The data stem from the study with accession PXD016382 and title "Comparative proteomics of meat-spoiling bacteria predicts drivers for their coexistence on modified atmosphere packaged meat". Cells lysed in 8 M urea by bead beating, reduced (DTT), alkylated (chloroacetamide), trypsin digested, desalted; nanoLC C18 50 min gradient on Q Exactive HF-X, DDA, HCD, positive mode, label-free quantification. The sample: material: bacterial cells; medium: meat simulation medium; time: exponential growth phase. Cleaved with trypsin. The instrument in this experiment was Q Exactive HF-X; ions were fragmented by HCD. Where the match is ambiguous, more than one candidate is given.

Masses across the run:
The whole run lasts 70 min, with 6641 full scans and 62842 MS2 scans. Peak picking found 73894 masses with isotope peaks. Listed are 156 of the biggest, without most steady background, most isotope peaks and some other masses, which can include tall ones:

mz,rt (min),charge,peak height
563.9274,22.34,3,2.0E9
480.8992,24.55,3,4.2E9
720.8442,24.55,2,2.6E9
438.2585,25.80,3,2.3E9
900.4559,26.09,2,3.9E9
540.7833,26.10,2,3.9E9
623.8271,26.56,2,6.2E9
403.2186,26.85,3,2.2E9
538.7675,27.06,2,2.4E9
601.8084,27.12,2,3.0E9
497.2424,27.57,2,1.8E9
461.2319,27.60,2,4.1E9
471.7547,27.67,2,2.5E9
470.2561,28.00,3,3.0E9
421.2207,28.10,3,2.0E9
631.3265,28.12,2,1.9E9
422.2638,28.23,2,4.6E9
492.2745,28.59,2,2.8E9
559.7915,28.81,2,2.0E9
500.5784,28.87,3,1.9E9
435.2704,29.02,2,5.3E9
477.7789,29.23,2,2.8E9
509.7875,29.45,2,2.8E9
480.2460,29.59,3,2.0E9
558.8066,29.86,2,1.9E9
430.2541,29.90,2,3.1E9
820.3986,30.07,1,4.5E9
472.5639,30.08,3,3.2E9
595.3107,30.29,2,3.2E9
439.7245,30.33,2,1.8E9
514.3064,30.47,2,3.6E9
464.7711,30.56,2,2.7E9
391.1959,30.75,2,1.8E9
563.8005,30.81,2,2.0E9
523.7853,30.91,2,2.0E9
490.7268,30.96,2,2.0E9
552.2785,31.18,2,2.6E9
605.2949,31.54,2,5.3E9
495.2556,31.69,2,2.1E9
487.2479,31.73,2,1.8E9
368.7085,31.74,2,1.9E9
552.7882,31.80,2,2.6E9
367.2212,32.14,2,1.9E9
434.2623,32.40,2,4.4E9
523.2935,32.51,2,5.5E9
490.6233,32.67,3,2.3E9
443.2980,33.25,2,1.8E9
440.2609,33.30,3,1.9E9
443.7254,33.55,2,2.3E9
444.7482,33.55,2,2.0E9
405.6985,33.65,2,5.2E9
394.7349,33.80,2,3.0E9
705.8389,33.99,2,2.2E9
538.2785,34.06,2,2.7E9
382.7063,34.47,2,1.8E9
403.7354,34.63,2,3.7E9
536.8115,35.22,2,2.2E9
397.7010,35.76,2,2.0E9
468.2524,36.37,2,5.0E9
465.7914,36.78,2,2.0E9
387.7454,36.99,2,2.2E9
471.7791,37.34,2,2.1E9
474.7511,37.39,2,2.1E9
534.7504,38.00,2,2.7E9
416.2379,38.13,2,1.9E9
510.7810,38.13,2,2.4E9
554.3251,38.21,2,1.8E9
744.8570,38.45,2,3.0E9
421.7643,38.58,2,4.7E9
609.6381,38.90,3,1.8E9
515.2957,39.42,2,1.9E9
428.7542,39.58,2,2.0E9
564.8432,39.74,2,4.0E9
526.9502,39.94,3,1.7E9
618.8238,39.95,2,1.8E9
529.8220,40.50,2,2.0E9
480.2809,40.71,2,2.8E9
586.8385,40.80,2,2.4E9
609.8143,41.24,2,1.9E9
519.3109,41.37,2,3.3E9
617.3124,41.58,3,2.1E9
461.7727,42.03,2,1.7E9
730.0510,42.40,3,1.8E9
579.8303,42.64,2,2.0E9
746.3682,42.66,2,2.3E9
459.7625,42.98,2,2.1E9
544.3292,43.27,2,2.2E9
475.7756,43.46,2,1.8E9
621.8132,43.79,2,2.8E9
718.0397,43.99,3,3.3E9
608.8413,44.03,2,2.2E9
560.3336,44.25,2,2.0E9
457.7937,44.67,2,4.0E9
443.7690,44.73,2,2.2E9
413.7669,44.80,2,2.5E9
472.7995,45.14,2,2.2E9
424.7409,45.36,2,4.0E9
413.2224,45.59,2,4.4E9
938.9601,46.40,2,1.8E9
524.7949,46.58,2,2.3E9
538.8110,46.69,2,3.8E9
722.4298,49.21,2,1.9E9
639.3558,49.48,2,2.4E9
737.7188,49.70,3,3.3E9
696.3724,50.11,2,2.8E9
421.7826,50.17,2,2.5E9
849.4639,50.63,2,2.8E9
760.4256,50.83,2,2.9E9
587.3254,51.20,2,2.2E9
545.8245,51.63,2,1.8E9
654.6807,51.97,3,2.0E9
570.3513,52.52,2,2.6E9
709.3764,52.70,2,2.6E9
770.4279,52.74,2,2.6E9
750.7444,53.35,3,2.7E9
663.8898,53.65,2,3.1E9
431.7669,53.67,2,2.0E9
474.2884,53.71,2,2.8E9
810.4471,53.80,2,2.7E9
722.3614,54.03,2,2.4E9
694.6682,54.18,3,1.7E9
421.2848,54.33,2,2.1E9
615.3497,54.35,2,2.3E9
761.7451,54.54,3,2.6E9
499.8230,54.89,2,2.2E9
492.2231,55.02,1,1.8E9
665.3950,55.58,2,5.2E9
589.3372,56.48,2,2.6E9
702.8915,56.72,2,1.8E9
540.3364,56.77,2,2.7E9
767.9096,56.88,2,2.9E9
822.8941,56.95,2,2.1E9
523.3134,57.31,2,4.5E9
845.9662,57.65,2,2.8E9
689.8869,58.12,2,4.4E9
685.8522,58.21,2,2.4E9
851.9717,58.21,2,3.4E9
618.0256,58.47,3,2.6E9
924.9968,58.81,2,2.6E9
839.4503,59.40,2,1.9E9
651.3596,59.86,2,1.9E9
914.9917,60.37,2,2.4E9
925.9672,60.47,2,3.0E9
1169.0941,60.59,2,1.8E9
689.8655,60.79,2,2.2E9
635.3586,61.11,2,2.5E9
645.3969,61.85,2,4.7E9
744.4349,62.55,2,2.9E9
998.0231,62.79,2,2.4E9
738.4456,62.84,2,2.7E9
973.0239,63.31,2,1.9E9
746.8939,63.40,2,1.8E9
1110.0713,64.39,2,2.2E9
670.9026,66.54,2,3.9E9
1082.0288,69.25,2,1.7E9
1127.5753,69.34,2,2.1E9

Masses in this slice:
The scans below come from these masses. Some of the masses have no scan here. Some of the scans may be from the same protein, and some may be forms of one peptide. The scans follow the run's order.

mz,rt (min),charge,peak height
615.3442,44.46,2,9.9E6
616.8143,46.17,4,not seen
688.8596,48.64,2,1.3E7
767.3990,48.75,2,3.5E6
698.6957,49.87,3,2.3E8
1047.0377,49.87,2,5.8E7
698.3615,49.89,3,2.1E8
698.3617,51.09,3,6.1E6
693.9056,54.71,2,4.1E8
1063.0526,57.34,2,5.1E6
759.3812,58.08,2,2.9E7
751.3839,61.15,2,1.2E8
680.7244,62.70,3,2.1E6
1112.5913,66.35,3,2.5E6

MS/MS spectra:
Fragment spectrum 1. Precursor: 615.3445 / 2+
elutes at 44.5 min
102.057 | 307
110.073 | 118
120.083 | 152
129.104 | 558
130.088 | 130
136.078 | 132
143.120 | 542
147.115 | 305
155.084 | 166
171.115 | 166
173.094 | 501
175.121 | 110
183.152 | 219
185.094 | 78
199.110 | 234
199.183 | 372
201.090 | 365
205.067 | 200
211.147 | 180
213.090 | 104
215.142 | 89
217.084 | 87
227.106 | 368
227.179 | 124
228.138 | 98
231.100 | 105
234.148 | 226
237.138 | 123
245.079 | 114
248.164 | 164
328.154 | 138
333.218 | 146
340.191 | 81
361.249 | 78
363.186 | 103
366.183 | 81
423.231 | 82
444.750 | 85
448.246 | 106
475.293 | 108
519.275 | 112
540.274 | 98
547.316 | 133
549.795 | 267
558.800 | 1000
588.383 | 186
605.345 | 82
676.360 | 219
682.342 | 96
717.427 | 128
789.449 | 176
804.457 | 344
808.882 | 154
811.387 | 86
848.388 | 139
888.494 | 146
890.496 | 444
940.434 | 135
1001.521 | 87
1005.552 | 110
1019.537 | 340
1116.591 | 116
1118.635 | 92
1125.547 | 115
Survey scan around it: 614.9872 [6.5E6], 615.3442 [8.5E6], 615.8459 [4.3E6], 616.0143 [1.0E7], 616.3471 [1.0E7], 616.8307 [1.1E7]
Peak labels: 558.800 [y10 2+], 129.104 [y1-H2O], 890.496 [y8], 1019.537 [y9], 102.057 [imm E], 147.115 [y1], 549.795 [y10-H2O 2+], 234.148 [y2], 676.360 [y6], 183.152 [a2], 211.147 [b2], 789.449 [y7], 333.218 [y3], 328.154 [int. PET], 547.316 [y5], 130.088 [y1-NH3], 1116.591 [y10], 448.246 [y4], 1001.521 [y9-H2O], 423.231 [b4-H2O], 340.191 [b3]
Candidate: LPETIEVDVSK (confidence 0.99)
Protein: Large ribosomal subunit protein bL25 (rplY, A0AAW9JXA6)
Further peaks fit a co-eluting peptide: ILTENFGKEEYGVGMR, charge 3, m/z 614.98; its peaks: 175.121 [y1], 227.179 [b2], 363.186 [y3], 519.275 [y5], 682.342 [y6], 811.387 [y7], 940.434 [y8], 1125.547 [y10]

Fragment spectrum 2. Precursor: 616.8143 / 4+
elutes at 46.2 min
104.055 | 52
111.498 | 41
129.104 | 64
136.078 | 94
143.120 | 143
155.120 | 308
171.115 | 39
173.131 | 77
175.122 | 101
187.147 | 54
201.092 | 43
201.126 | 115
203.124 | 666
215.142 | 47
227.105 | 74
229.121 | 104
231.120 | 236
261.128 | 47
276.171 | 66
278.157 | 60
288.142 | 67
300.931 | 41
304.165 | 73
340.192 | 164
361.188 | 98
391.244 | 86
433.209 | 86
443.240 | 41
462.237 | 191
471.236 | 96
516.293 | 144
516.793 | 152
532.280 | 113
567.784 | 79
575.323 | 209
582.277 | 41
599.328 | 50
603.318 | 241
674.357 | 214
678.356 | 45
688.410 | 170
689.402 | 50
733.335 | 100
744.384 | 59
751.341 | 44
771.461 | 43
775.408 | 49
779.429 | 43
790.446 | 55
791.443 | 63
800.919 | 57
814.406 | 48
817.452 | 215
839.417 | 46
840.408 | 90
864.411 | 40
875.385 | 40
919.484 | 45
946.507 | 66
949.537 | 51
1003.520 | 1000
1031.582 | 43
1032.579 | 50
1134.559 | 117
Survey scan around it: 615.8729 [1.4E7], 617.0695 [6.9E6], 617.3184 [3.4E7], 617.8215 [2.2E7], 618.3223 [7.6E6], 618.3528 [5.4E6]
Peak labels: 603.318 [y5], 674.357 [y6], 532.280 [y4], 175.122 [y1], 733.335 [b6-H2O], 136.078 [imm Y], 433.209 [y3], 304.165 [y2], 744.384 [y13 2+], 800.919 [y14 2+], 839.417 [b14 2+], 751.341 [b6], 864.411 [b7]
Candidate: ENKDYTILADKEEQIAAVEER (confidence 0.90)
Protein: Large ribosomal subunit protein bL25 (rplY, A0AAW9JXA6)

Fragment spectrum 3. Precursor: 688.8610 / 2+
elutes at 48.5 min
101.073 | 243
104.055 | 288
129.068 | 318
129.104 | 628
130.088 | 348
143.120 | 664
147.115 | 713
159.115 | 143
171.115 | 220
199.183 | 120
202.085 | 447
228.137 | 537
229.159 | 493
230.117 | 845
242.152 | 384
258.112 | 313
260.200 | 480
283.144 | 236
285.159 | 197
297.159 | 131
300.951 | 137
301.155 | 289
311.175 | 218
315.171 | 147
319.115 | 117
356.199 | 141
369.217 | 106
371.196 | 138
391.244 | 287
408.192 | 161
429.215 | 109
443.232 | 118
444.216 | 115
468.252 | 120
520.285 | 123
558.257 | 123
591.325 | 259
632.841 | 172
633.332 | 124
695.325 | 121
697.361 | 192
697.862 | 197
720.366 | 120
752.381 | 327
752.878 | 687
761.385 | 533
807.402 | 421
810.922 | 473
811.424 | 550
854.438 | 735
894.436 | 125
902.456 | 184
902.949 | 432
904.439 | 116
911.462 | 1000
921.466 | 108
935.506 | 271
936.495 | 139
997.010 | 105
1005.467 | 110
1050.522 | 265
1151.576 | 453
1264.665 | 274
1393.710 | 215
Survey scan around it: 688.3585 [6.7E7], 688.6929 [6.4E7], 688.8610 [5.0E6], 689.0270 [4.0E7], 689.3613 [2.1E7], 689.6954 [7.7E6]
Peak labels: -
Candidate: not identified

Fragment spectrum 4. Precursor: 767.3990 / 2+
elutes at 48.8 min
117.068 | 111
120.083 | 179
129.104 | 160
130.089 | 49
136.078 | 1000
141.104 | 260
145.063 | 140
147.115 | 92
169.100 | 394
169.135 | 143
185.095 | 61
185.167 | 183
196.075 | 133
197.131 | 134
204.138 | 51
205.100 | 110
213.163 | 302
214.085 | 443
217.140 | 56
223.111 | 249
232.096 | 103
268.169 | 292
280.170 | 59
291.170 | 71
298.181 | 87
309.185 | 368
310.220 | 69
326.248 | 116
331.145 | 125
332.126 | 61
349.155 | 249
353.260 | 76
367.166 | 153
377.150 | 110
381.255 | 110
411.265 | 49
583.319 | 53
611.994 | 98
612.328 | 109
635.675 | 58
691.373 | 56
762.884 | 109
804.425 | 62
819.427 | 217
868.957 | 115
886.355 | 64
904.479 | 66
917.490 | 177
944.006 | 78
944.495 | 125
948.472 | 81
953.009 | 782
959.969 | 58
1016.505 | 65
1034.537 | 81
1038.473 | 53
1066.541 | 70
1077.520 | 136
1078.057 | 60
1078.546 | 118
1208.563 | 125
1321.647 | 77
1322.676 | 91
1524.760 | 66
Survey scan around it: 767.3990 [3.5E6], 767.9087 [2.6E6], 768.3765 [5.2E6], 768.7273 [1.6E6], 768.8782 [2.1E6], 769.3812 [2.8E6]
Peak labels: 213.163 [b2], 819.427 [y8], 185.167 [a2], 129.104 [y1-H2O], 1077.520 [y10], 944.495 [b8], 1208.563 [y11], 326.248 [b3], 147.115 [y1], 948.472 [y9], 1321.647 [y12], 291.170 [y3], 691.373 [y7], 204.138 [y2], 130.089 [y1-NH3]
Candidate: VLLMEEQTDALSGK (confidence 0.90)
Protein: Large ribosomal subunit protein bL25 (rplY, A0AAW9JXA6)

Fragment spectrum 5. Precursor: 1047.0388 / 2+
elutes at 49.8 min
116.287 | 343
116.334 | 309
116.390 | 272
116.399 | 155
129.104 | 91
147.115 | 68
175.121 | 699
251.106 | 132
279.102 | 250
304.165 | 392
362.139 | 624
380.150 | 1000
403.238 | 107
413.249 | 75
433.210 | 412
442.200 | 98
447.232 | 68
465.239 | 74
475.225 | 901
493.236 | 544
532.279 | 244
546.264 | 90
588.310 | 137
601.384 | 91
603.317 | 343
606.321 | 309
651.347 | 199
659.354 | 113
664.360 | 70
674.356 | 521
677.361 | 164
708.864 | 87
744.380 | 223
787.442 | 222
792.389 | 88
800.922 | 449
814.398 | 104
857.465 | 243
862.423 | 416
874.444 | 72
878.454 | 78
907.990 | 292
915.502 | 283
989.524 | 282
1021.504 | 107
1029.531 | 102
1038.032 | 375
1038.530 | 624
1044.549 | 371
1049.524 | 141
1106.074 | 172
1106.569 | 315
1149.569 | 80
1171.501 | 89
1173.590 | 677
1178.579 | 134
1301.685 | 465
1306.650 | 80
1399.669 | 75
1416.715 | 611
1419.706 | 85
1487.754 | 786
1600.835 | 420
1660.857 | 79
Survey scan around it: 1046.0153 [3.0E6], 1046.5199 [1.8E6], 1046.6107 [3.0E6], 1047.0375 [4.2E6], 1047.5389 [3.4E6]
Compared with scan 2, the neutral mass is about 371.17 Da lighter. Recurring here: that scan's y1, y2, y3, y4, y5, y6, y13 2+ and y14 2+. Shifted by that mass: that scan's b7 to 493.236 (b4 here).
Peak labels: 380.150 [b3], 475.225 [b4-H2O], 1487.754 [y13], 175.121 [y1], 1173.590 [y10], 1038.530 [p-NH3 2+], 362.139 [b3-H2O], 1416.715 [y12], 493.236 [b4], 674.356 [y6], 1301.685 [y11], 800.922 [y14 2+], 1600.835 [y14], 433.210 [y3], 304.165 [y2], 1038.032 [p-H2O 2+], 1044.549 [y9], 603.317 [y5], 606.321 [b5], 907.990 [y16 2+], 915.502 [y8], 989.524 [y17 2+], 279.102 [b2], 532.279 [y4], 857.465 [y15 2+], 744.380 [y13 2+], 787.442 [y7], 651.347 [y11 2+], 677.361 [b6], 1049.524 [b9], 588.310 [b5-H2O], 1178.579 [b10], 251.106 [a2], 659.354 [b6-H2O], 792.389 [b7], 708.864 [y12 2+], 1660.857 [b15], 465.239 [a4]
Candidate: DYTILADKEEQIAAVEER (confidence 0.99)
Protein: Large ribosomal subunit protein bL25 (rplY, A0AAW9JXA6)

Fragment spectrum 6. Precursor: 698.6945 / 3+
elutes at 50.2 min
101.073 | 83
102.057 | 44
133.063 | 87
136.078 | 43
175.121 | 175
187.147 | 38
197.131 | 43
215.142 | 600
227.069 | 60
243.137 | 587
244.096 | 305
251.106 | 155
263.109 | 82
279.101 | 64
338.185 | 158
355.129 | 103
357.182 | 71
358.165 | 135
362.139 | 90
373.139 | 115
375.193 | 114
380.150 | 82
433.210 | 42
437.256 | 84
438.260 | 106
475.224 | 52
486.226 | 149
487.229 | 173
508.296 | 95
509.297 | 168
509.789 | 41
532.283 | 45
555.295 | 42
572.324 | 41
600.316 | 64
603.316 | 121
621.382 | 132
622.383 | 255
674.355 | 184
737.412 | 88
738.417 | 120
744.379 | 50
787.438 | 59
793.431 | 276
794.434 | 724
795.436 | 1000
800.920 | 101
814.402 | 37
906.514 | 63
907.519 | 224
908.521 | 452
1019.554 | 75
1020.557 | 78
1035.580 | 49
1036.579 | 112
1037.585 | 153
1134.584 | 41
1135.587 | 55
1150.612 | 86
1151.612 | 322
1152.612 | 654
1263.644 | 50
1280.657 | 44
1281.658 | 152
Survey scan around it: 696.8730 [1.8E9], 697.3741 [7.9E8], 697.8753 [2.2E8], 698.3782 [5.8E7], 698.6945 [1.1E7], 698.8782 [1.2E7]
Peak labels: 674.355 [y6], 175.121 [y1], 251.106 [a2], 603.316 [y5], 800.920 [y14 2+], 362.139 [b3-H2O], 101.073 [imm Q], 380.150 [b3], 279.101 [b2], 787.438 [y7], 475.224 [b4-H2O], 744.379 [y13 2+], 532.283 [y4], 102.057 [imm E], 136.078 [imm Y], 433.210 [y3]
Candidate: DYTILADKEEQIAAVEER isolated at M+1 (confidence 0.90)
Protein: Large ribosomal subunit protein bL25 (rplY, A0AAW9JXA6)

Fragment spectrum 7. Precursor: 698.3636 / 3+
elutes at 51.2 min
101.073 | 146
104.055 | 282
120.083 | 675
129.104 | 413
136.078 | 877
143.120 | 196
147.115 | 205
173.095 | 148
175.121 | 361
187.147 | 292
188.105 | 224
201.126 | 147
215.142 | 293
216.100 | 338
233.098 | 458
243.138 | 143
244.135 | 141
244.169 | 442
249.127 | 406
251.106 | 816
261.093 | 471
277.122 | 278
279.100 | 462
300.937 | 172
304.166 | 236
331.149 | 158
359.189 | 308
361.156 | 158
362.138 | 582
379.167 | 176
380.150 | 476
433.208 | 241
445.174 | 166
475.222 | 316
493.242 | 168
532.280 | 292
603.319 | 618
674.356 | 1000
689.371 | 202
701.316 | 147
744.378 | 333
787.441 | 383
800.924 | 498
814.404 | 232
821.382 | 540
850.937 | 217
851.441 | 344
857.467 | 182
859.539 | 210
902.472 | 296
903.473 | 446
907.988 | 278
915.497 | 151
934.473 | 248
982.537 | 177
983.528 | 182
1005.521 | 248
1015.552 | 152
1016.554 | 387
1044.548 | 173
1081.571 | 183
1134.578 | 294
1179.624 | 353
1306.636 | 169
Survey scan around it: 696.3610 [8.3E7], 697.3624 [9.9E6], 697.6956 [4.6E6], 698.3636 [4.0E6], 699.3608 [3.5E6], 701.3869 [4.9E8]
The same neutral mass as scan 5, in a different charge state. Recurring here: scan 5's y6, y7, y8, y9, y13 2+, y14 2+, y15 2+ and y16 2+.
Peak labels: 674.356 [y6], 136.078 [imm Y], 251.106 [a2], 603.319 [y5], 362.138 [b3-H2O], 800.924 [y14 2+], 380.150 [b3], 261.093 [b2-H2O], 279.100 [b2], 787.441 [y7], 175.121 [y1], 744.378 [y13 2+], 475.222 [b4-H2O], 902.472 [b8-H2O], 215.142 [int. TI], 187.147 [int. TI-CO], 532.280 [y4], 907.988 [y16 2+], 433.208 [y3], 304.166 [y2], 857.467 [y15 2+], 1044.548 [y9], 1306.636 [b11], 915.497 [y8], 101.073 [imm Q], 244.135 [int. DK]
Candidate: DYTILADKEEQIAAVEER (confidence 0.99)
Protein: Large ribosomal subunit protein bL25 (rplY, A0AAW9JXA6)

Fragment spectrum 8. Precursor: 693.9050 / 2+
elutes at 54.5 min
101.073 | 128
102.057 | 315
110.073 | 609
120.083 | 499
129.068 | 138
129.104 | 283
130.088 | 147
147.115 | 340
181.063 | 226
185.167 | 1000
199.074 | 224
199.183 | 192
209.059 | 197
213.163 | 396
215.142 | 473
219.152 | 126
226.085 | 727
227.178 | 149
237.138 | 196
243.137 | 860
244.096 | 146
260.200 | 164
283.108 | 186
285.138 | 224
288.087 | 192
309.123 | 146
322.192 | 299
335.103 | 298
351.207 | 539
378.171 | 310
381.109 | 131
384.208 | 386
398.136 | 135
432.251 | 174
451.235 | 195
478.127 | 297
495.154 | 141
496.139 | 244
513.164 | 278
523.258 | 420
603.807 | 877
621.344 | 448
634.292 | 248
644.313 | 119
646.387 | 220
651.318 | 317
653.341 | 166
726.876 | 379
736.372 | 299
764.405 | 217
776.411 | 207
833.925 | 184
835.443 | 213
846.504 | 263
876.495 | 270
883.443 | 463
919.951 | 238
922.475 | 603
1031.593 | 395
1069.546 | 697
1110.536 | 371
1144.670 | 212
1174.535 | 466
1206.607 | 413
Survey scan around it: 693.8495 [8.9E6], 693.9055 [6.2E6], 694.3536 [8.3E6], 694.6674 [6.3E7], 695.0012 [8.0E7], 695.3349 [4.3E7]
Peak labels: 243.137 [b2], 215.142 [a2], 1031.593 [y10], 147.115 [y1], 102.057 [imm E], 129.104 [y1-H2O], 846.504 [y8], 646.387 [y6], 1144.670 [y11], 432.251 [y4], 260.200 [y2], 130.088 [y1-NH3], 101.073 [imm Q]
Candidate: LEIGQSITIGDLK (confidence 0.99)
Protein: Large ribosomal subunit protein bL25 (rplY, A0AAW9JXA6)
Further peaks fit a co-eluting peptide: ENGDDVFVHFSAIQGDGFK, charge 3, m/z 694.67; its peaks: 244.096 [b2], 351.207 [y3], 523.258 [y5], 651.318 [y6], 764.405 [y7], 835.443 [y8], 922.475 [y9], 1069.546 [y10], 1206.607 [y11]

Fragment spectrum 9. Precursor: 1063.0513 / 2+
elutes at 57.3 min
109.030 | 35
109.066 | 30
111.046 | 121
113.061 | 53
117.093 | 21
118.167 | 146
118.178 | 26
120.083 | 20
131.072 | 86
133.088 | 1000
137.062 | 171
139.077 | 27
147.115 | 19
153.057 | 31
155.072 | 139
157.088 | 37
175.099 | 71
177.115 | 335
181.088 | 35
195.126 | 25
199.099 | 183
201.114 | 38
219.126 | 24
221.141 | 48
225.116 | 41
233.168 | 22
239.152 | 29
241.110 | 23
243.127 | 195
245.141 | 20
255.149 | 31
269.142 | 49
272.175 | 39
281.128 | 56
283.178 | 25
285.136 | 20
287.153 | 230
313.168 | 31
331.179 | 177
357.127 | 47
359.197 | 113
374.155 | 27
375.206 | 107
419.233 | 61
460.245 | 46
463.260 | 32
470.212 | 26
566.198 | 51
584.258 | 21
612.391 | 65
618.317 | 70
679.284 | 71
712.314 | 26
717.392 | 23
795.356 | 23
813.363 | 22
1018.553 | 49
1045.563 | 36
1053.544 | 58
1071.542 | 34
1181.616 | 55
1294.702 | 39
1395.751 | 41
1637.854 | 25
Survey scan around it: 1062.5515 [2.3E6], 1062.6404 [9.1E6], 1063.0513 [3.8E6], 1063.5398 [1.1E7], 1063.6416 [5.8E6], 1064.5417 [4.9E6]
Peak labels: 359.197 [y3], 618.317 [y6], 1053.544 [p-H2O 2+], 1181.616 [y11], 1018.553 [y10], 357.127 [b4-NH3], 460.245 [y4], 1395.751 [y13], 1294.702 [y12], 374.155 [b4], 470.212 [b5-NH3], 712.314 [b7-NH3], 1637.854 [y15], 717.392 [y7], 813.363 [b8-NH3], 584.258 [b6-NH3], 147.115 [y1]
Candidate: QGGMLNQTLYSTLVSATPDK isolated at M+1 (confidence 0.90)
Protein: Large ribosomal subunit protein bL25 (rplY, A0AAW9JXA6)

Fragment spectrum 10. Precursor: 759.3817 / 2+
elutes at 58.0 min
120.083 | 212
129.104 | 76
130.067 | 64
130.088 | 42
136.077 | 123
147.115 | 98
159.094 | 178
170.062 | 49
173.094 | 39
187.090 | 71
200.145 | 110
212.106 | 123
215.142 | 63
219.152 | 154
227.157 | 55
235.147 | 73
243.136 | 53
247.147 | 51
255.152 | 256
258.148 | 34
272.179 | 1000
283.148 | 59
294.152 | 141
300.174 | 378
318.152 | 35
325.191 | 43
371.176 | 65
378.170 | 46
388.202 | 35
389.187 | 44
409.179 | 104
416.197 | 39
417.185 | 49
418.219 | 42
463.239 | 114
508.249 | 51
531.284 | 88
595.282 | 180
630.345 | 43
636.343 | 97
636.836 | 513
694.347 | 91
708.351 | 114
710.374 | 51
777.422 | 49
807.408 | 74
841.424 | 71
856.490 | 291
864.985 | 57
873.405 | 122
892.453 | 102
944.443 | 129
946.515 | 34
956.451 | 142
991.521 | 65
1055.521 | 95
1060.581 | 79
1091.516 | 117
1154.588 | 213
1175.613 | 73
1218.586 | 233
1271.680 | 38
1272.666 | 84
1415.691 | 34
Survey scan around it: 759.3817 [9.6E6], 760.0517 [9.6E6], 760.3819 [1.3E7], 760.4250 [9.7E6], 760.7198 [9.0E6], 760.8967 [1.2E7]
Peak labels: 272.179 [a2], 300.174 [b2], 1218.586 [y10], 1154.588 [y10-CH4SO], 120.083 [imm F], 595.282 [y5], 159.094 [imm W], 219.152 [int. FV-CO], 956.451 [y8], 294.152 [y2], 136.077 [imm Y], 463.239 [b3], 409.179 [y3], 892.453 [y8-CH4SO], 147.115 [y1], 1055.521 [y9], 694.347 [y6], 531.284 [y5-CH4SO], 129.104 [y1-H2O], 841.424 [y7], 991.521 [y9-CH4SO], 508.249 [y4], 247.147 [int. FV], 777.422 [y7-CH4SO], 378.170 [int. YVD], 130.088 [y1-NH3]
Candidate: WIYVDFVSVDM[+15.9949]K (confidence 0.99)
Protein: Large ribosomal subunit protein bL25 (rplY, A0AAW9JXA6)
Further peaks fit a co-eluting peptide: LSFM[+15.9949]GLPTPNIFAGGENFHGR, charge 3, m/z 760.05; its peaks: 873.405 [y8], 944.443 [y9], 1091.516 [y10], 1415.691 [y13]

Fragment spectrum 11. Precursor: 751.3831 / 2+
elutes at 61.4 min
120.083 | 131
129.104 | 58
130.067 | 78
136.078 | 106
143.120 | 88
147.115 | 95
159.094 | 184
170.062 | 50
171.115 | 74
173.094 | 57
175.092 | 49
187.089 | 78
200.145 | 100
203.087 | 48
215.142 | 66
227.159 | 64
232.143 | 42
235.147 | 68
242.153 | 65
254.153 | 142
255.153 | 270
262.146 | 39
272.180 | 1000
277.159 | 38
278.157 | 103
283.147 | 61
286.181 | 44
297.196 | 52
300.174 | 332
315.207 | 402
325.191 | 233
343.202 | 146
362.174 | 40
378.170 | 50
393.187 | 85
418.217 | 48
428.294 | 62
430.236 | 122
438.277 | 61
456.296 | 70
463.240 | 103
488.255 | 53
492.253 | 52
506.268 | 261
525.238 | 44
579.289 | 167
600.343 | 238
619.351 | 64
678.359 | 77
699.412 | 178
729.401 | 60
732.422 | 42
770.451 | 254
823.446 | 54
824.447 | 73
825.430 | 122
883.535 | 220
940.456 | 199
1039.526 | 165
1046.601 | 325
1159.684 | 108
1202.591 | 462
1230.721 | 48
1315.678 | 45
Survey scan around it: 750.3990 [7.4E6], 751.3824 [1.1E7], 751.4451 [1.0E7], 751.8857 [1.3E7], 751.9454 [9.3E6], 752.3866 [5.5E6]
Compared with scan 10, the neutral mass is about 16.00 Da lighter. Shared peaks include scan 10's b2, b3 and y1. Moved by the same mass: that scan's y2 to 278.157, y3 to 393.187, y4 to 492.253, y5 to 579.289, y6 to 678.359.
Peak labels: 272.180 [a2], 1202.591 [y10], 300.174 [b2], 940.456 [y8], 159.094 [imm W], 579.289 [y5], 1039.526 [y9], 120.083 [imm F], 825.430 [y7], 136.078 [imm Y], 463.240 [b3], 278.157 [y2], 147.115 [y1], 393.187 [y3], 678.359 [y6], 129.104 [y1-H2O], 492.253 [y4], 378.170 [int. YVD], 1315.678 [y11], 286.181 [int. VSV], 525.238 [int. YVDF], 362.174 [int. VDF], 277.159 [int. IY]
Candidate: WIYVDFVSVDMK (confidence 0.99)
Protein: Large ribosomal subunit protein bL25 (rplY, A0AAW9JXA6)
Further peaks fit a co-eluting peptide: GLTALYLAVGLDPAK, charge 2, m/z 751.44; its peaks: 171.115 [b2], 315.207 [y3], 343.202 [b4], 430.236 [y4], 600.343 [y6], 619.351 [b6], 699.412 [y7], 770.451 [y8], 883.535 [y9], 1046.601 [y10], 1159.684 [y11], 1230.721 [y12]

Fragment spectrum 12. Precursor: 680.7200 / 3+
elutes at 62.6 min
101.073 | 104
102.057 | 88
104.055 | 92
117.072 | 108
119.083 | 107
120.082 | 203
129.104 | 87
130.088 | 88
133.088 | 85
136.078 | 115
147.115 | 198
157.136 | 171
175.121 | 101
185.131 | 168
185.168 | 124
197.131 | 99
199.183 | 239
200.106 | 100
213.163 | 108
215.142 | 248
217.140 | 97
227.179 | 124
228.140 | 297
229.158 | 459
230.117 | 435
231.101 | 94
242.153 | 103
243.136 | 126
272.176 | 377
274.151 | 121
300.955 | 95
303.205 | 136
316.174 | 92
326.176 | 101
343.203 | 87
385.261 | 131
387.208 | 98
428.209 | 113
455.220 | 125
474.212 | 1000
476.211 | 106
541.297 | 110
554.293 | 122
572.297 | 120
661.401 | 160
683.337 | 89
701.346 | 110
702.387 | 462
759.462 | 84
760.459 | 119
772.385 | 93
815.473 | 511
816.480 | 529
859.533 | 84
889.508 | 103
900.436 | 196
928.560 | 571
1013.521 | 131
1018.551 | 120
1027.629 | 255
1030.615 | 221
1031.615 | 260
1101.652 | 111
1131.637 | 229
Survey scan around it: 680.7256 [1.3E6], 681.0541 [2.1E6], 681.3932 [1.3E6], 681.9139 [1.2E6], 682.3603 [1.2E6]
Peak labels: 928.560 [y9], 816.480 [y8 isotope], 815.473 [y8], 702.387 [y7], 229.158 [y2-NH3], 1027.629 [y10], 215.142 [a2], 147.115 [y1], 900.436 [b8], 661.401 [y13-H2O 2+], 303.205 [y3], 1013.521 [b9], 243.136 [b2], 455.220 [b4-H2O], 554.293 [b5-H2O], 572.297 [b5], 701.346 [b6], 101.073 [imm Q], 326.176 [b3-H2O], 772.385 [b7], 683.337 [b6-H2O], 130.088 [y1-NH3], 102.057 [a1], 129.104 [y1-H2O]
Candidate: ELTEVEAQIVLINDAVGVK (confidence 0.99)
Protein: Large ribosomal subunit protein bL25 (rplY, A0AAW9JXA6)

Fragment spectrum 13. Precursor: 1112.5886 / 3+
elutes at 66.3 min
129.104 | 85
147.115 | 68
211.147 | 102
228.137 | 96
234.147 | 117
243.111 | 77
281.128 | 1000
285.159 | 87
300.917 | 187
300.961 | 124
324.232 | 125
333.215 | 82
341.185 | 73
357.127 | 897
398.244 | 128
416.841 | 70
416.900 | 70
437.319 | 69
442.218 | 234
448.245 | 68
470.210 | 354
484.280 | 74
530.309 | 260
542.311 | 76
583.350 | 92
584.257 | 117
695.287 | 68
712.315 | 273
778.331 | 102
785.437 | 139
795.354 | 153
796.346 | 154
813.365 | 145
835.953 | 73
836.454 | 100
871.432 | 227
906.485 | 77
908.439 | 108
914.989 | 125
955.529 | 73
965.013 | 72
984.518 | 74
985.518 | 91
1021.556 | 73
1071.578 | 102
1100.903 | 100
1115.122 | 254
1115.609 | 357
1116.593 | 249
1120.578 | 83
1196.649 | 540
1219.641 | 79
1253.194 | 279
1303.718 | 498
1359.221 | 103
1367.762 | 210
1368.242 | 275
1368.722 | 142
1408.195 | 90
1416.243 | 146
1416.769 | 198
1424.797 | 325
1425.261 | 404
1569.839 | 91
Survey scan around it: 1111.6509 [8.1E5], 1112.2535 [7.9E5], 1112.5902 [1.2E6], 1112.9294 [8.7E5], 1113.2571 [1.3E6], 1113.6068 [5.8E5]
Peak labels: 357.127 [b4-NH3], 1196.649 [y22 2+], 1303.718 [y24 2+], 1425.261 [y26 2+], 470.210 [b5-NH3], 1253.194 [y23 2+], 712.315 [b7-H2O], 1115.122 [y21 2+], 1116.593 [y10], 1367.762 [y25 2+], 1416.243 [y26-H2O 2+], 813.365 [b8-H2O], 785.437 [y14 2+], 914.989 [y17 2+], 584.257 [b6-H2O], 234.147 [y2], 1359.221 [y25-NH3 2+], 211.147 [int. LP], 1071.578 [y20 2+], 836.454 [y15 2+ isotope], 1569.839 [y14], 129.104 [y1-H2O], 333.215 [y3], 243.111 [b3], 906.485 [y17-NH3 2+], 341.185 [int. PDK], 955.529 [y18-H2O 2+], 835.953 [y15 2+], 147.115 [y1], 448.245 [y4]
Candidate: QGGMLN[+0.9840]QTLYSTLVSATPDKLPETIEVDVSK (confidence 0.35); else QGGMLNQTLYSTLVSATPDKLPETIEVDVSK isolated at M+1 (confidence 0.30); else QGGMLNQ[+0.9840]TLYSTLVSATPDKLPETIEVDVSK (confidence 0.20); else Q[+0.9840]GGMLNQTLYSTLVSATPDKLPETIEVDVSK (confidence 0.05)
Protein: Large ribosomal subunit protein bL25 (rplY, A0AAW9JXA6)

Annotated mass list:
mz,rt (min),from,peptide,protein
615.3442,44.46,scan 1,LPETIEVDVSK,rplY
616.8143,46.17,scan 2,ENKDYTILADKEEQIAAVEER,rplY
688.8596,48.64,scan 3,unknown,-
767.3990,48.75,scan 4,VLLMEEQTDALSGK,rplY
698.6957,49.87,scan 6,DYTILADKEEQIAAVEER isolated at M+1,rplY
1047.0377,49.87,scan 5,DYTILADKEEQIAAVEER,rplY
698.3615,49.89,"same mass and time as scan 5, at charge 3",DYTILADKEEQIAAVEER,rplY
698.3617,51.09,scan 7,DYTILADKEEQIAAVEER,rplY
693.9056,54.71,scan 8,LEIGQSITIGDLK,rplY
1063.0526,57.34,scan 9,QGGMLNQTLYSTLVSATPDK isolated at M+1,rplY
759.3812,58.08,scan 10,WIYVDFVSVDM[+15.9949]K,rplY
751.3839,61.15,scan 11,WIYVDFVSVDMK,rplY
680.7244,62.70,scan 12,ELTEVEAQIVLINDAVGVK,rplY
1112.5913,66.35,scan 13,QGGMLN[+0.9840]QTLYSTLVSATPDKLPETIEVDVSK (uncertain),rplY

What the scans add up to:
- Scans 1, 2, 4, 5, 6, 7, 8, 9, 10, 11, 12 and 13: 9 peptides of Large ribosomal subunit protein bL25 (rplY, A0AAW9JXA6). These scans cover residues 72-181 of its 196 residues.